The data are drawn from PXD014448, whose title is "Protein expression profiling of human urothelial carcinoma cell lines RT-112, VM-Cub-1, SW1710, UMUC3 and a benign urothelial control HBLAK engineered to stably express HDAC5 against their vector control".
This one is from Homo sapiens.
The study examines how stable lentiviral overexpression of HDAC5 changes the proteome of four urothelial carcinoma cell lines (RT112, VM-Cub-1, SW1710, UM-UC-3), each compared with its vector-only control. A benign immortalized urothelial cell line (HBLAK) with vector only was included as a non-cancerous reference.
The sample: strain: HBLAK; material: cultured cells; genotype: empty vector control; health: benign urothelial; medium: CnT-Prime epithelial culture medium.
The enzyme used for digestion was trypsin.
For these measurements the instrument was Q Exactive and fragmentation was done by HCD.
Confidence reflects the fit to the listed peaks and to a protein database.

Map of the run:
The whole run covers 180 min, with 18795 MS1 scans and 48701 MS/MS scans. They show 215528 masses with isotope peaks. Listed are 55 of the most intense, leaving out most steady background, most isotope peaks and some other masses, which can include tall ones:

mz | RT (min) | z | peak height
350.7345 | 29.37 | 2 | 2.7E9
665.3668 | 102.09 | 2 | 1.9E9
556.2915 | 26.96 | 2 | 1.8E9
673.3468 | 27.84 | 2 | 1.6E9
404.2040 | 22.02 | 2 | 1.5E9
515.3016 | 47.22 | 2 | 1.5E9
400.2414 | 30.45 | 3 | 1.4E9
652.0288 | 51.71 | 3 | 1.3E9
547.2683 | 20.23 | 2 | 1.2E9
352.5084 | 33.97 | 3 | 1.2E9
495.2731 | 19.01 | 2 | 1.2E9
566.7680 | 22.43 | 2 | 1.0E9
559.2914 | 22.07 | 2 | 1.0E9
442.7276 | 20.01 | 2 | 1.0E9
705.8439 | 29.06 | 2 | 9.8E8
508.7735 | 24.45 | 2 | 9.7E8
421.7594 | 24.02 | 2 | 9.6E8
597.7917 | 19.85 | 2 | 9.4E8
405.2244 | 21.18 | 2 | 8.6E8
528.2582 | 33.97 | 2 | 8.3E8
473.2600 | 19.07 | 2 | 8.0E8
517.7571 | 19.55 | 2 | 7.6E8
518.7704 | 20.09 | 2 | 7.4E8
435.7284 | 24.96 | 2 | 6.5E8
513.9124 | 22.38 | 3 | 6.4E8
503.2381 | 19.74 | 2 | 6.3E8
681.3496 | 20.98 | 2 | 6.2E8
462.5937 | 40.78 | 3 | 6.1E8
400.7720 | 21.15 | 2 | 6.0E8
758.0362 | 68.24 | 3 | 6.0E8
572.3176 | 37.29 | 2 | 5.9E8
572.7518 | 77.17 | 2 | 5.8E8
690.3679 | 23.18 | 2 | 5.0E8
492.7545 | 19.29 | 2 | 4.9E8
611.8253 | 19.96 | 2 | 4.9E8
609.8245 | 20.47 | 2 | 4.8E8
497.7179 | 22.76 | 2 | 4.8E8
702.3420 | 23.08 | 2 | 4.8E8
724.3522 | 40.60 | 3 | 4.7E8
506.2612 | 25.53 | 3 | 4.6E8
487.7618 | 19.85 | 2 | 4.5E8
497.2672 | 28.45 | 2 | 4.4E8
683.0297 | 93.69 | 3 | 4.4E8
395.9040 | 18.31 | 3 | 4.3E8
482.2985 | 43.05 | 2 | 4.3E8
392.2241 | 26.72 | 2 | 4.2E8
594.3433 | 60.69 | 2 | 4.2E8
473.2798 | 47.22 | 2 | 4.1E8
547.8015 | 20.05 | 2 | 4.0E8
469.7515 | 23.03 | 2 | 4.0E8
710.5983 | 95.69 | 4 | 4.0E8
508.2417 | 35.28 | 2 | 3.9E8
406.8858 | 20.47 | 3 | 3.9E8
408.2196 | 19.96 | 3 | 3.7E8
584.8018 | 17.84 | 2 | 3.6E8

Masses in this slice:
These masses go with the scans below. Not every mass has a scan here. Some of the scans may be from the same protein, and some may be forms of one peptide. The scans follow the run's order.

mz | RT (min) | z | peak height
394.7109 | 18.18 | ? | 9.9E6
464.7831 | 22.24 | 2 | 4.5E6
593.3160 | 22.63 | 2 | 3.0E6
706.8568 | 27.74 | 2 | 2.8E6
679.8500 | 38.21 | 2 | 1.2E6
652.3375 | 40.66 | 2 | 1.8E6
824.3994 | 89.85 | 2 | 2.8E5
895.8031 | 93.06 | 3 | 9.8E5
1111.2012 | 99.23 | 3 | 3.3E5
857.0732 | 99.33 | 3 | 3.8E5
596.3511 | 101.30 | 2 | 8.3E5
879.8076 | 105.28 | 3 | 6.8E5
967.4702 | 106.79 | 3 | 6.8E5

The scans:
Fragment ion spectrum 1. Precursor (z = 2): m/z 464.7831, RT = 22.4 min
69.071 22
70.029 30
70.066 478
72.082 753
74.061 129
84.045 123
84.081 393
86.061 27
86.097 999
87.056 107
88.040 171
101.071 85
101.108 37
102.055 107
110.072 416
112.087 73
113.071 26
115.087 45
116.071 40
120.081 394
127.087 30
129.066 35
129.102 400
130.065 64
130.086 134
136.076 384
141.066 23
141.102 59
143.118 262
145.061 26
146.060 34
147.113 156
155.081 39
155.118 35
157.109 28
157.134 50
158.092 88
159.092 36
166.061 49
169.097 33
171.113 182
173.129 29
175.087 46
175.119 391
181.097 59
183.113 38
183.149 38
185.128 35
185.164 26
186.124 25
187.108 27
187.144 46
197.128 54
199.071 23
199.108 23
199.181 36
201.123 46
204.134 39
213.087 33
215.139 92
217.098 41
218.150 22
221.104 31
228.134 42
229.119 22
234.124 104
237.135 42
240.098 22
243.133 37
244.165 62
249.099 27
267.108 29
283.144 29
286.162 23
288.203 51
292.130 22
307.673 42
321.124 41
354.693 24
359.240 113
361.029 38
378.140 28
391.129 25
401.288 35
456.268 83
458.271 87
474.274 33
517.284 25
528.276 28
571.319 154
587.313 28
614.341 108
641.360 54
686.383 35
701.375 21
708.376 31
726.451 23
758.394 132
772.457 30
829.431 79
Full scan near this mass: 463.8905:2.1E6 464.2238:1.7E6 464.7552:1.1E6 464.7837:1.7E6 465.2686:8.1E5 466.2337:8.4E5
Explained peaks:
- 175.119: y1 +R
- 288.203: y2 +L
- 401.288: y3 +L
- 772.457: y6 +LEE
- 528.276: b4
- 641.360: b5 +L
- 157.109: y1-H2O
- 158.092: y1-NH3
- 456.268: precursor-NH3²⁺
- 84.045: E-H2O immonium
- 86.097: L/I immonium
- 102.055: E immonium
- 112.087: R-NH3 immonium
Rank 1: RLEELLR, probability 85%
Protein: Exosome RNA helicase MTR4 (MTREX, P42285) (or a close relative)
Likely also present: VAGSPGWVR, 2+, precursor 464.76. Ions: b2 171.113, b3 228.134, y5 614.341, y6 701.375, y7 758.394, y8 829.431

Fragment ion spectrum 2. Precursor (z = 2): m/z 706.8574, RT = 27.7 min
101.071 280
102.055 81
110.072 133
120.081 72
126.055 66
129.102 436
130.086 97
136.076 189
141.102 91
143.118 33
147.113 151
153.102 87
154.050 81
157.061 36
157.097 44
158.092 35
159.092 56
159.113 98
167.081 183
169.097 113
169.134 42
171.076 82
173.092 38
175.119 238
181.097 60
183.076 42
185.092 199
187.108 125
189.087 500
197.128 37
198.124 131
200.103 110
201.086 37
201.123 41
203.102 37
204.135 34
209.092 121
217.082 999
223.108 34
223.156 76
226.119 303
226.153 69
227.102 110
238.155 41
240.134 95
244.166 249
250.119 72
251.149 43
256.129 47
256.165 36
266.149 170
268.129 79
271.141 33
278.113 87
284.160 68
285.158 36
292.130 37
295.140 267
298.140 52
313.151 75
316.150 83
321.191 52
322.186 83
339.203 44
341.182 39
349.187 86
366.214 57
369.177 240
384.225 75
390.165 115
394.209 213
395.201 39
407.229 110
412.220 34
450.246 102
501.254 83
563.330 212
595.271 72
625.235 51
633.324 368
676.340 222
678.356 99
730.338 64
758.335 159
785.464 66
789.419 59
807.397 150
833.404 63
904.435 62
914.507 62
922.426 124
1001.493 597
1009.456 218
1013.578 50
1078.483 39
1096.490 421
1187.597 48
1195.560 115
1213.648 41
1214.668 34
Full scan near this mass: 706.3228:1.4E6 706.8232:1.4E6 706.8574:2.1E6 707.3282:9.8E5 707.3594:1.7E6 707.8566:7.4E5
Explained peaks:
- 147.113: y1 +K
- 244.166: y2 +P
- 407.229: y3 +Y
- 633.324: y5 +PE
- 833.404: y7 +AE
- 904.435: y8 +A
- 1001.493: y9 +P
- 501.254: y9²⁺
- 1187.597: y11 +SV
- 226.119: b2 +[+57.0215]-AP
- 313.151: b3 +S
- 412.220: b4 +V
- 129.102: y1-H2O
- 130.086: y1-NH3
- 226.153: y2-H2O
- 295.140: b3-H2O
- 394.209: b4-H2O
- 101.071: a1
- 198.124: a2
- 285.158: a3
- 384.225: a4
- 240.134: int. PAA
- 266.149: int. PSV-H2O
- 284.160: int. PSV
- 298.140: int. AEP
- 339.203: int. VPAA
- 369.177: int. PAAE
- 390.165: int. PEY
- 595.271: int. PAAEPE
- 102.055: E immonium
- 136.076: Y immonium
Rank 1: [+57.0215]-APSVPAAEPEYPK, probability 60%
Protein: Adenylate kinase 2, mitochondrial (AK2, P54819), if the peptide is right

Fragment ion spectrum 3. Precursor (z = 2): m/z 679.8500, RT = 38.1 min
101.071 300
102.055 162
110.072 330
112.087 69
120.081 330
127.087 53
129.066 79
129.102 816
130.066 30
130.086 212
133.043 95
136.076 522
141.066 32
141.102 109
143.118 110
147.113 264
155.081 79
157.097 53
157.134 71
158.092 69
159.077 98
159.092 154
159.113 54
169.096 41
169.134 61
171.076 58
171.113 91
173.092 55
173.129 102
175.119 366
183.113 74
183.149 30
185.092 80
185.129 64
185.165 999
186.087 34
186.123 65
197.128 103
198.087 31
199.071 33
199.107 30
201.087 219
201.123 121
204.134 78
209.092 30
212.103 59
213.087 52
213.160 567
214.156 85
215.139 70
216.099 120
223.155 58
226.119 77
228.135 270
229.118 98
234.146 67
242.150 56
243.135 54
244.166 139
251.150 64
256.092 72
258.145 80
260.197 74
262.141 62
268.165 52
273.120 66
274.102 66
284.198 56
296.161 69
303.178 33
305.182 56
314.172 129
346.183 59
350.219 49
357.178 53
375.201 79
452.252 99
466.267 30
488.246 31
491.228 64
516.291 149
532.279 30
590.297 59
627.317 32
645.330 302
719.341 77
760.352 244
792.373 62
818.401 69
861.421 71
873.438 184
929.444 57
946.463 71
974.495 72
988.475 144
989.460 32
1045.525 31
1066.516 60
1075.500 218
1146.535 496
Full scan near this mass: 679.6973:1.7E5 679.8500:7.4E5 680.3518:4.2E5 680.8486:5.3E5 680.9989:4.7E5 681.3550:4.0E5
Explained peaks:
- 175.119: y1 +R
- 346.183: y3 +NG
- 516.291: y5 +GL
- 645.330: y6 +E
- 760.352: y7 +D
- 873.438: y8 +L
- 988.475: y9 +D
- 1075.500: y10 +S
- 1146.535: y11 +A
- 213.160: b2 +LV
- 284.198: b3 +A
- 158.092: y1-NH3
- 627.317: y6-H2O
- 185.165: a2
- 256.092: int. ASD-H2O
- 258.145: int. VAS
- 274.102: int. ASD
- 102.055: E immonium
- 112.087: R-NH3 immonium
Rank 1: LVASDLDEGLNGR, probability 99%
Protein: Protocadherin Fat 2 (FAT2, Q9NYQ8)

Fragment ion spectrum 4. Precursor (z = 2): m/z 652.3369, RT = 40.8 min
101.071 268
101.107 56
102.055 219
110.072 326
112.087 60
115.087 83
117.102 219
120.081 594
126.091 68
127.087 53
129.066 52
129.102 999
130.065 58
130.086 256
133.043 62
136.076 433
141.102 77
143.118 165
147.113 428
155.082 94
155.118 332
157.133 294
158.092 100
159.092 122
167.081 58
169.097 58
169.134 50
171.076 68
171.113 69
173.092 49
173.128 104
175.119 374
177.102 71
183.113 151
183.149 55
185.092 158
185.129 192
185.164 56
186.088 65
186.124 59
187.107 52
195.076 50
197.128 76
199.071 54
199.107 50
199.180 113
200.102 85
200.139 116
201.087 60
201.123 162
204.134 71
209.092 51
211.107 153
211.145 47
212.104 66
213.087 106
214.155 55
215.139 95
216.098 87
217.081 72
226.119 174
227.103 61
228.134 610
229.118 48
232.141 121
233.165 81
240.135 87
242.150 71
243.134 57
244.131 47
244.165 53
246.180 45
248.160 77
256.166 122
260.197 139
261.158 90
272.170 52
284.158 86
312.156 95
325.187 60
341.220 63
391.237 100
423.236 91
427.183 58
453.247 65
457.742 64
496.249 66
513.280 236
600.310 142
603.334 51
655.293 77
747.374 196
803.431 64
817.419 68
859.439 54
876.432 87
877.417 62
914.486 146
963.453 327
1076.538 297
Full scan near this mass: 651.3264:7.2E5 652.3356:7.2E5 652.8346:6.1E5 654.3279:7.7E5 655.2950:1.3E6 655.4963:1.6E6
Explained peaks:
- 175.119: y1 +R
- 513.280: y5
- 600.310: y6 +S
- 747.374: y7 +F
- 963.453: y9 +SE
- 1076.538: y10 +L
- 228.134: b2 +VQ
- 341.220: b3 +L
- 158.092: y1-NH3
- 496.249: y5-NH3
- 211.107: b2-NH3
- 200.139: a2
- 101.071: Q immonium
- 102.055: E immonium
- 112.087: R-NH3 immonium
- 120.081: F immonium
Rank 1: VQLSEFSPPGSR, probability 99%
Protein: Protocadherin Fat 2 (FAT2, Q9NYQ8)

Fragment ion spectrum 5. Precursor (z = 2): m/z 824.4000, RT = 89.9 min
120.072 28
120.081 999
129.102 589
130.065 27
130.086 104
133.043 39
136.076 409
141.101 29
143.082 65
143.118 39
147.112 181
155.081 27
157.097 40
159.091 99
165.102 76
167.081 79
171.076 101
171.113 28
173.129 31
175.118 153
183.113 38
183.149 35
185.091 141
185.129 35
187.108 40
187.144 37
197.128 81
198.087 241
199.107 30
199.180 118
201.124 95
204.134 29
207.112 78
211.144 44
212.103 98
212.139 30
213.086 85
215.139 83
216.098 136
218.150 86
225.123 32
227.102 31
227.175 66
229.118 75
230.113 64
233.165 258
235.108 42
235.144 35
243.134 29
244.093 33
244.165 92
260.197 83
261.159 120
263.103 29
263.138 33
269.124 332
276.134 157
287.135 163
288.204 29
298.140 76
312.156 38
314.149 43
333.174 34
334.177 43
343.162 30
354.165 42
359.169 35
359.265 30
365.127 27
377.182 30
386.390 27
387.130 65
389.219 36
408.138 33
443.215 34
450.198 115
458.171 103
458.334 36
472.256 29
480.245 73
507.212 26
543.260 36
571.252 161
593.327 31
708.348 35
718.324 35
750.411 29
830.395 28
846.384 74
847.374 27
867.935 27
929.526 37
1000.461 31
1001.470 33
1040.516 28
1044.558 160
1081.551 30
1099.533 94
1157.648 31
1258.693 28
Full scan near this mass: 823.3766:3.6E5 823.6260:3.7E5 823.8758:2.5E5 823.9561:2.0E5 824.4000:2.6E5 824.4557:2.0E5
Explained peaks:
- 147.112: y1 +K
- 218.150: y2 +A
- 333.174: y3 +D
- 480.245: y4 +F
- 593.327: y5 +I
- 708.348: y6 +D
- 1000.461: y8 +YE
- 1099.533: y9 +V
- 216.098: b2 +[+57.0215]-GT
- 287.135: b3 +A
- 450.198: b4 +Y
- 129.102: y1-H2O
- 130.086: y1-NH3
- 201.124: y2-NH3
- 198.087: b2-H2O
- 269.124: b3-H2O
- 334.177: int. AYV
- 408.138: int. YED
- 120.081: F immonium
- 136.076: Y immonium
- 1001.470: y8+i
Rank 1: [+57.0215]-GTAYVVYEDIFDAK, probability 75%
Protein: Splicing factor 3B subunit 6 (SF3B6, Q9Y3B4), if the peptide is right

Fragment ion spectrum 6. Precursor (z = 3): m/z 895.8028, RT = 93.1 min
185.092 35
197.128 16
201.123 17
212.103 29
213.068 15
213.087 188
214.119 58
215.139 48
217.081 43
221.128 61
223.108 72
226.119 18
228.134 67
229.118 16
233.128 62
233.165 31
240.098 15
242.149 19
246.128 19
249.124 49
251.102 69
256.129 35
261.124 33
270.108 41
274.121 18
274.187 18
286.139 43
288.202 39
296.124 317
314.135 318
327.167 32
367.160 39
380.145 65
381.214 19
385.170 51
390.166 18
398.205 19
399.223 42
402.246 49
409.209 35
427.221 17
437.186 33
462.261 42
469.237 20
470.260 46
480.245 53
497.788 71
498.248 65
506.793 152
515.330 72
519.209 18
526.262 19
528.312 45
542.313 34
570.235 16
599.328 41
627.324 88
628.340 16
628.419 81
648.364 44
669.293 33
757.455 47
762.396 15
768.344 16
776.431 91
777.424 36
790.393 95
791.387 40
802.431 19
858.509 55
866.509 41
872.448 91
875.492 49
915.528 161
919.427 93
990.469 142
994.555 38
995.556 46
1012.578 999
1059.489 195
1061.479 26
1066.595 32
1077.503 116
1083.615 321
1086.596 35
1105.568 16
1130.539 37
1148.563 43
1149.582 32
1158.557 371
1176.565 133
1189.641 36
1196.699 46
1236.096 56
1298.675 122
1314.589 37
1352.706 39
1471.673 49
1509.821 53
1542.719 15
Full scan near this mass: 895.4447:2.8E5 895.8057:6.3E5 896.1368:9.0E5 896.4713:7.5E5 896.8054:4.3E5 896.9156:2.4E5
Explained peaks:
- 274.187: y2 +VR
- 402.246: y3 +Q
- 515.330: y4 +L
- 628.419: y5 +L
- 757.455: y6 +E
- 858.509: y7 +T
- 915.528: y8 +G
- 1012.578: y9 +P
- 506.793: y9²⁺
- 1083.615: y10 +A
- 542.313: y10²⁺
- 1196.699: y11 +I
- 1509.821: y14 +PDT
- 249.124: b2 +FT
- 627.324: b5 +QLH
- 790.393: b6 +Y
- 919.427: b7 +E
- 990.469: b8 +A
- 1077.503: b9 +S
- 1176.565: b10 +V
- 995.556: y9-NH3
- 497.788: y9-H2O²⁺
- 1066.595: y10-NH3
- 1059.489: b9-H2O
- 1158.557: b10-H2O
- 1471.673: b13-H2O
- 221.128: a2
- 599.328: a5
- 762.396: a6
- 185.092: int. PD-CO
- 197.128: int. VP
- 213.087: int. PD
- 215.139: int. TI
- 217.081: int. DT
- 226.119: int. APG
- 228.134: int. QV
- 242.149: int. QL
- 256.129: int. PGT
- 296.124: int. PDT-H2O
- 314.135: int. PDT
- 327.167: int. APGT
- 385.170: int. PGTE
- 427.221: int. PDTI
Rank 1: FTQLHYEASVPDTIAPGTELLQVR, probability 99%
Protein: Protocadherin Fat 2 (FAT2, Q9NYQ8)

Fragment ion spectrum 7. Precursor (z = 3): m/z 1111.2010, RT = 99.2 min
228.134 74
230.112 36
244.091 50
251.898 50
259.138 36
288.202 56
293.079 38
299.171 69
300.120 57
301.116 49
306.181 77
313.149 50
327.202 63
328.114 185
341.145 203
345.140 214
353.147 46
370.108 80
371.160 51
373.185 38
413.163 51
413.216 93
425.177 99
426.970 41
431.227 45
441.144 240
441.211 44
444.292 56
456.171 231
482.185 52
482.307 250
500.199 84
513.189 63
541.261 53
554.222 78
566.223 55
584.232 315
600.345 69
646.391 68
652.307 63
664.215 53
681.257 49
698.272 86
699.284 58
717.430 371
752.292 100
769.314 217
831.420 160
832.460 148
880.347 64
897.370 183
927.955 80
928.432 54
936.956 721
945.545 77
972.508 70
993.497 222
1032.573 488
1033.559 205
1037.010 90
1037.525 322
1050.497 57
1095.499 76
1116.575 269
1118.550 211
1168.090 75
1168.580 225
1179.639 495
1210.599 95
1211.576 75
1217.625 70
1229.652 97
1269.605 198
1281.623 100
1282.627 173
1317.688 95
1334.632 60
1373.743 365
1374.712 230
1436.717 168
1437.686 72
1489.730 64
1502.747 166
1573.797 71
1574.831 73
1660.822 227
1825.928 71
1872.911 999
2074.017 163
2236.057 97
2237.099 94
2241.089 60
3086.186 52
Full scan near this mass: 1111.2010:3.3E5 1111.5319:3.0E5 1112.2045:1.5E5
Explained peaks:
- 288.202: y2 +IR
- 444.292: y4 +GV
- 646.391: y6 +TT
- 717.430: y7 +A
- 832.460: y8 +D
- 945.545: y9 +I
- 1032.573: y10 +S
- 1179.639: y11 +F
- 1373.743: y13 +GH
- 1502.747: y14 +E
- 1573.797: y15 +A
- 1660.822: y16 +S
- 1872.911: y18 +PD
- 936.956: y18²⁺
- 993.497: y19²⁺ +L
- 1037.010: y20²⁺ +S
- 2236.057: y21 +Y
- 1118.550: y21²⁺
- 1168.090: y22²⁺ +V
- 1217.625: y23²⁺ +V
- 1281.623: y24²⁺ +Q
- 328.114: b3 +DPD
- 456.171: b4 +Q
- 513.189: b5 +G
- 584.232: b6 +A
- 698.272: b7 +N
- 769.314: b8 +A
- 897.370: b9 +Q
- 1095.499: b11 +VV
- 927.955: y18-H2O²⁺
- 928.432: y18-NH3²⁺
- 566.223: b6-H2O
- 681.257: b7-NH3
- 752.292: b8-NH3
- 880.347: b9-NH3
- 300.120: a3
- 228.134: int. QV
- 244.091: int. DQ
- 299.171: int. AQV
- 301.116: int. DQG
- 327.202: int. QVV
- 341.145: int. PDQ
- 345.140: int. SAEG
- 413.216: int. NAQV
- 500.199: int. PDSAE
Rank 1: DPDQGANAQVVYSLPDSAEGHFSIDATTGVIR isolated at M+1, probability 99%
Protein: Protocadherin Fat 2 (FAT2, Q9NYQ8)

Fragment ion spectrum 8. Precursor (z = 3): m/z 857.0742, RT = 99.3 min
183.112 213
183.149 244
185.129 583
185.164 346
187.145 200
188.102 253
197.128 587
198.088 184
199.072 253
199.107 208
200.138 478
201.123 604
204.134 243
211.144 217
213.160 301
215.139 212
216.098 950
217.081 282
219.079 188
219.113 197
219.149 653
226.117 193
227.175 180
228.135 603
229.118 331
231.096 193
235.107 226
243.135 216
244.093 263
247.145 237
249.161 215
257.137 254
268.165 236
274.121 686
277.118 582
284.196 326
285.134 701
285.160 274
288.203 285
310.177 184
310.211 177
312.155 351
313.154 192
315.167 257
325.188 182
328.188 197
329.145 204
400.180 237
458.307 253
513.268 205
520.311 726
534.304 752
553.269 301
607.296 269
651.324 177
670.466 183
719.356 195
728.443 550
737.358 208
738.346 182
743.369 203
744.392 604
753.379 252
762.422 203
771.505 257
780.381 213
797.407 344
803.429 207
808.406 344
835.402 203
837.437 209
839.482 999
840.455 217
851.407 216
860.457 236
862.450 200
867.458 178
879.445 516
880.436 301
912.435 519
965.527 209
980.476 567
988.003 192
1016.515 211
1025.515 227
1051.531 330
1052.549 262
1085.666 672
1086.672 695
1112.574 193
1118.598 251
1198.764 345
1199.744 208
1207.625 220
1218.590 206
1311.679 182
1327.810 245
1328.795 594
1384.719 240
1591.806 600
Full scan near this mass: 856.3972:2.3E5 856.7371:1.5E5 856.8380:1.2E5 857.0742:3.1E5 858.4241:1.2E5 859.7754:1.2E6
Explained peaks:
- 310.177: y2 +YK
- 520.311: y4 +PL
- 797.407: y6 +YN
- 912.435: y7 +D
- 1025.515: y8 +I
- 513.268: y8²⁺
- 1112.574: y9 +S
- 837.437: b6
- 780.381: y6-NH3
Rank 1: KFVFEWDASEDTSIDYNPLYK isolated at M+2, probability 75%
Protein: Probable ATP-dependent RNA helicase DDX23 (DDX23, Q9BUQ8), if the peptide is right

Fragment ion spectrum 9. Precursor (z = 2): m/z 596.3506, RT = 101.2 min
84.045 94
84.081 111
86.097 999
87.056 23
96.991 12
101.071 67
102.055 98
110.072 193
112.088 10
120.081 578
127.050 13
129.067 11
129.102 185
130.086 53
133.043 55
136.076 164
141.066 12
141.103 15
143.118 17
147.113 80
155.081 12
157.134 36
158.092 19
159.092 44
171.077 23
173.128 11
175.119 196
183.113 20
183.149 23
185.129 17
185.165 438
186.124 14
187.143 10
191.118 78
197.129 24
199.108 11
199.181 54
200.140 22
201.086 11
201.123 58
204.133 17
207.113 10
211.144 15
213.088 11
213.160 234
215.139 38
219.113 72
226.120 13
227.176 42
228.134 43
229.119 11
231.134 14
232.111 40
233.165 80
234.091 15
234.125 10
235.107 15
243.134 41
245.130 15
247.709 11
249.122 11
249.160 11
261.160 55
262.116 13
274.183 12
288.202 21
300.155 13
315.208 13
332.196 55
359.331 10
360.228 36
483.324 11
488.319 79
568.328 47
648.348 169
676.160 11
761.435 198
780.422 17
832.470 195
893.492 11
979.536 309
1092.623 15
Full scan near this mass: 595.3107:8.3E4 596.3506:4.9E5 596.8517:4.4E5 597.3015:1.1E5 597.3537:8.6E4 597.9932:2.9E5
Explained peaks:
- 175.119: y1 +R
- 288.202: y2 +L
- 488.319: y4 +SL
- 648.348: y5 +C[+57.0215]
- 761.435: y6 +L
- 832.470: y7 +A
- 979.536: y8 +F
- 1092.623: y9 +L
- 213.160: b2 +VL
- 360.228: b3 +F
- 158.092: y1-NH3
- 185.165: a2
- 157.134: int. AL-CO
- 173.128: int. SL-CO
- 183.113: int. SL-H2O
- 185.129: int. AL
- 191.118: int. FA-CO
- 199.181: int. LL-CO
- 201.123: int. SL
- 219.113: int. FA
- 227.176: int. LL
- 233.165: int. LF-CO
- 261.160: int. LF
- 332.196: int. LFA
- 86.097: L/I immonium
- 112.088: R-NH3 immonium
- 120.081: F immonium
- 133.043: C(cam) immonium
Rank 1: VLFALC[+57.0215]SLLR, probability 99%
Protein: Nucleotide exchange factor SIL1 (SIL1, Q9H173)

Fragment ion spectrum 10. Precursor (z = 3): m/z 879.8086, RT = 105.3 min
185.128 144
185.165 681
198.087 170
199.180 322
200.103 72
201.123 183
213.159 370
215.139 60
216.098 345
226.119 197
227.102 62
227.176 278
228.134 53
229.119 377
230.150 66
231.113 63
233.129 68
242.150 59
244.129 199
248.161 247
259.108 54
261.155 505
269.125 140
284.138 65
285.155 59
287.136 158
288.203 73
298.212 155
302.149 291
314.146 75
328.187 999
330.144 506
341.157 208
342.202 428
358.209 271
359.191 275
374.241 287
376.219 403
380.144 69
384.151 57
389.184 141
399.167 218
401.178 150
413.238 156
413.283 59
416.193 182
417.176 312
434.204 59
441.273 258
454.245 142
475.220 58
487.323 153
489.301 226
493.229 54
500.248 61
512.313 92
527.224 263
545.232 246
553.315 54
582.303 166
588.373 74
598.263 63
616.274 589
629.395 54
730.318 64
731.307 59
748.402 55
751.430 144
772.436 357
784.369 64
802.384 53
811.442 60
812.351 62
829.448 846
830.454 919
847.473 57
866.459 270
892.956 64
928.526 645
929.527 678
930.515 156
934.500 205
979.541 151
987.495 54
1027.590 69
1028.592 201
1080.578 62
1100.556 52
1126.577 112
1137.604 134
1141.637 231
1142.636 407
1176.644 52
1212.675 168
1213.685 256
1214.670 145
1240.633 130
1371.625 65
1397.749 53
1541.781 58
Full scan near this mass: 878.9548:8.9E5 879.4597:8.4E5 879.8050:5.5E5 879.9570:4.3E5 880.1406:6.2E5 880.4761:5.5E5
Explained peaks:
- 261.155: y2 +NK
- 374.241: y3 +I
- 487.323: y4 +I
- 588.373: y5 +T
- 751.430: y6 +Y
- 376.219: y6²⁺
- 866.459: y7 +D
- 979.541: y8 +I
- 1080.578: y9 +T
- 1137.604: y10 +G
- 1397.749: y12 +PY
- 1541.781: y14 +SG
- 892.956: y16²⁺ +KD
- 213.159: b2 +VI
- 328.187: b3 +D
- 441.273: b4 +L
- 244.129: y2-NH3
- 185.165: a2
- 298.212: int. LLA
- 342.202: int. IDL
- 380.144: int. DYT
- 413.238: int. DLLA
- 493.229: int. TIDY
Rank 1: VIDLLAIDKDSGPYGTIDYTIINK, probability 99%
Protein: Protocadherin Fat 2 (FAT2, Q9NYQ8)

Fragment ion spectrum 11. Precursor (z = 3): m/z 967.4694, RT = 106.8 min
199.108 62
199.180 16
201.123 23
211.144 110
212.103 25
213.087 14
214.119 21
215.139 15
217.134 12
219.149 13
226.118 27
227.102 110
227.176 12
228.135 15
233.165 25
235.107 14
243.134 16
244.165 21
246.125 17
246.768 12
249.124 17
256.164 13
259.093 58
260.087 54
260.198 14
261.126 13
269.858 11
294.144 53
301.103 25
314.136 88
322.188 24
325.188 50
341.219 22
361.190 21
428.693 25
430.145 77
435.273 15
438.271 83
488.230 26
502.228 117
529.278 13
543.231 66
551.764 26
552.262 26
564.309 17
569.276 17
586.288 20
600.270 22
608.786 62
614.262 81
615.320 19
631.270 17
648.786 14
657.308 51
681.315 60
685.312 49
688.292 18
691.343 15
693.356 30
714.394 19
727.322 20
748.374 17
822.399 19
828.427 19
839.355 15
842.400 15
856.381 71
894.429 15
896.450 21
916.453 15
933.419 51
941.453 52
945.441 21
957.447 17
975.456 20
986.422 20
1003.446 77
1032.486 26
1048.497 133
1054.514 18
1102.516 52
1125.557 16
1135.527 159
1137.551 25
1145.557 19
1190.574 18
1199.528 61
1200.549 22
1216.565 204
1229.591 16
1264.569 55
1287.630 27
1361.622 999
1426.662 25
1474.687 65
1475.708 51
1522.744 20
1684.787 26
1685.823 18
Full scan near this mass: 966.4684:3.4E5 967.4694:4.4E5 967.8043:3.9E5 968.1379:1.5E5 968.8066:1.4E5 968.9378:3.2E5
Explained peaks:
- 322.188: y2 +FR
- 435.273: y3 +L
- 564.309: y4 +E
- 693.356: y5 +E
- 822.399: y6 +E
- 1048.497: y8 +PE
- 1135.527: y9 +S
- 1264.569: y10 +E
- 1361.622: y11 +P
- 681.315: y11²⁺
- 260.087: b2 +[+57.0215]-DS
- 631.270: b5 +ENK
- 688.292: b6 +G
- 856.381: b8 +PA
- 428.693: b8²⁺
- 1003.446: b9 +F
- 502.228: b9²⁺
- 1102.516: b10 +V
- 551.764: b10²⁺
- 1216.565: b11 +N
- 608.786: b11²⁺
- 657.308: b12²⁺ +P
- 839.355: b8-NH3
- 986.422: b9-NH3
- 1199.528: b11-NH3
- 600.270: b11-NH3²⁺
- 1522.744: b14-NH3
- 975.456: a9
- 199.108: int. PE-CO
- 199.180: int. LI-CO
- 211.144: int. PL
- 212.103: int. NP
- 214.119: int. VN
- 215.139: int. EL-CO
- 226.118: int. GPA
- 227.102: int. PE
- 227.176: int. LI
- 243.134: int. EL
- 259.093: int. EE
- 314.136: int. PES
- 325.188: int. NPL
- 361.190: int. FVN
- 438.271: int. NPLI
- 529.278: int. PAFVN
- 552.262: b10²⁺+i
Rank 1: [+57.0215]-DSENKGPAFVNPLIPESPEEEELFR, probability 65%
Protein: Acyl-coenzyme A thioesterase 9, mitochondrial (ACOT9, Q9Y305), if the peptide is right

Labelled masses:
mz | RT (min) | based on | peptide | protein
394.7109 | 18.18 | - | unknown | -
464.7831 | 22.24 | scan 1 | RLEELLR | MTREX (or a close relative)
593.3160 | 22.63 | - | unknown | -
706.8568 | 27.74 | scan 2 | [+57.0215]-APSVPAAEPEYPK (uncertain) | AK2, if the peptide is right
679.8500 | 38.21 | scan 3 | LVASDLDEGLNGR | FAT2
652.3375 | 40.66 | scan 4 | VQLSEFSPPGSR | FAT2
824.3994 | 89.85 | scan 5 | [+57.0215]-GTAYVVYEDIFDAK (uncertain) | SF3B6, if the peptide is right
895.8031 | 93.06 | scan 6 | FTQLHYEASVPDTIAPGTELLQVR | FAT2
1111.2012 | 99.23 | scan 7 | DPDQGANAQVVYSLPDSAEGHFSIDATTGVIR isolated at M+1 | FAT2
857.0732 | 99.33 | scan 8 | KFVFEWDASEDTSIDYNPLYK isolated at M+2 (uncertain) | DDX23, if the peptide is right
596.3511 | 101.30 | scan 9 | VLFALC[+57.0215]SLLR | SIL1
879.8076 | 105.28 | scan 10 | VIDLLAIDKDSGPYGTIDYTIINK | FAT2
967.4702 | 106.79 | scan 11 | [+57.0215]-DSENKGPAFVNPLIPESPEEEELFR (uncertain) | ACOT9, if the peptide is right

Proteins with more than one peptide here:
- Scans 3, 4, 6, 7 and 10: 5 peptides of Protocadherin Fat 2 (FAT2, Q9NYQ8). These scans cover residues 369-380, 1266-1278, 1555-1578, 2500-2523 and 3139-3170 of its 4349 residues.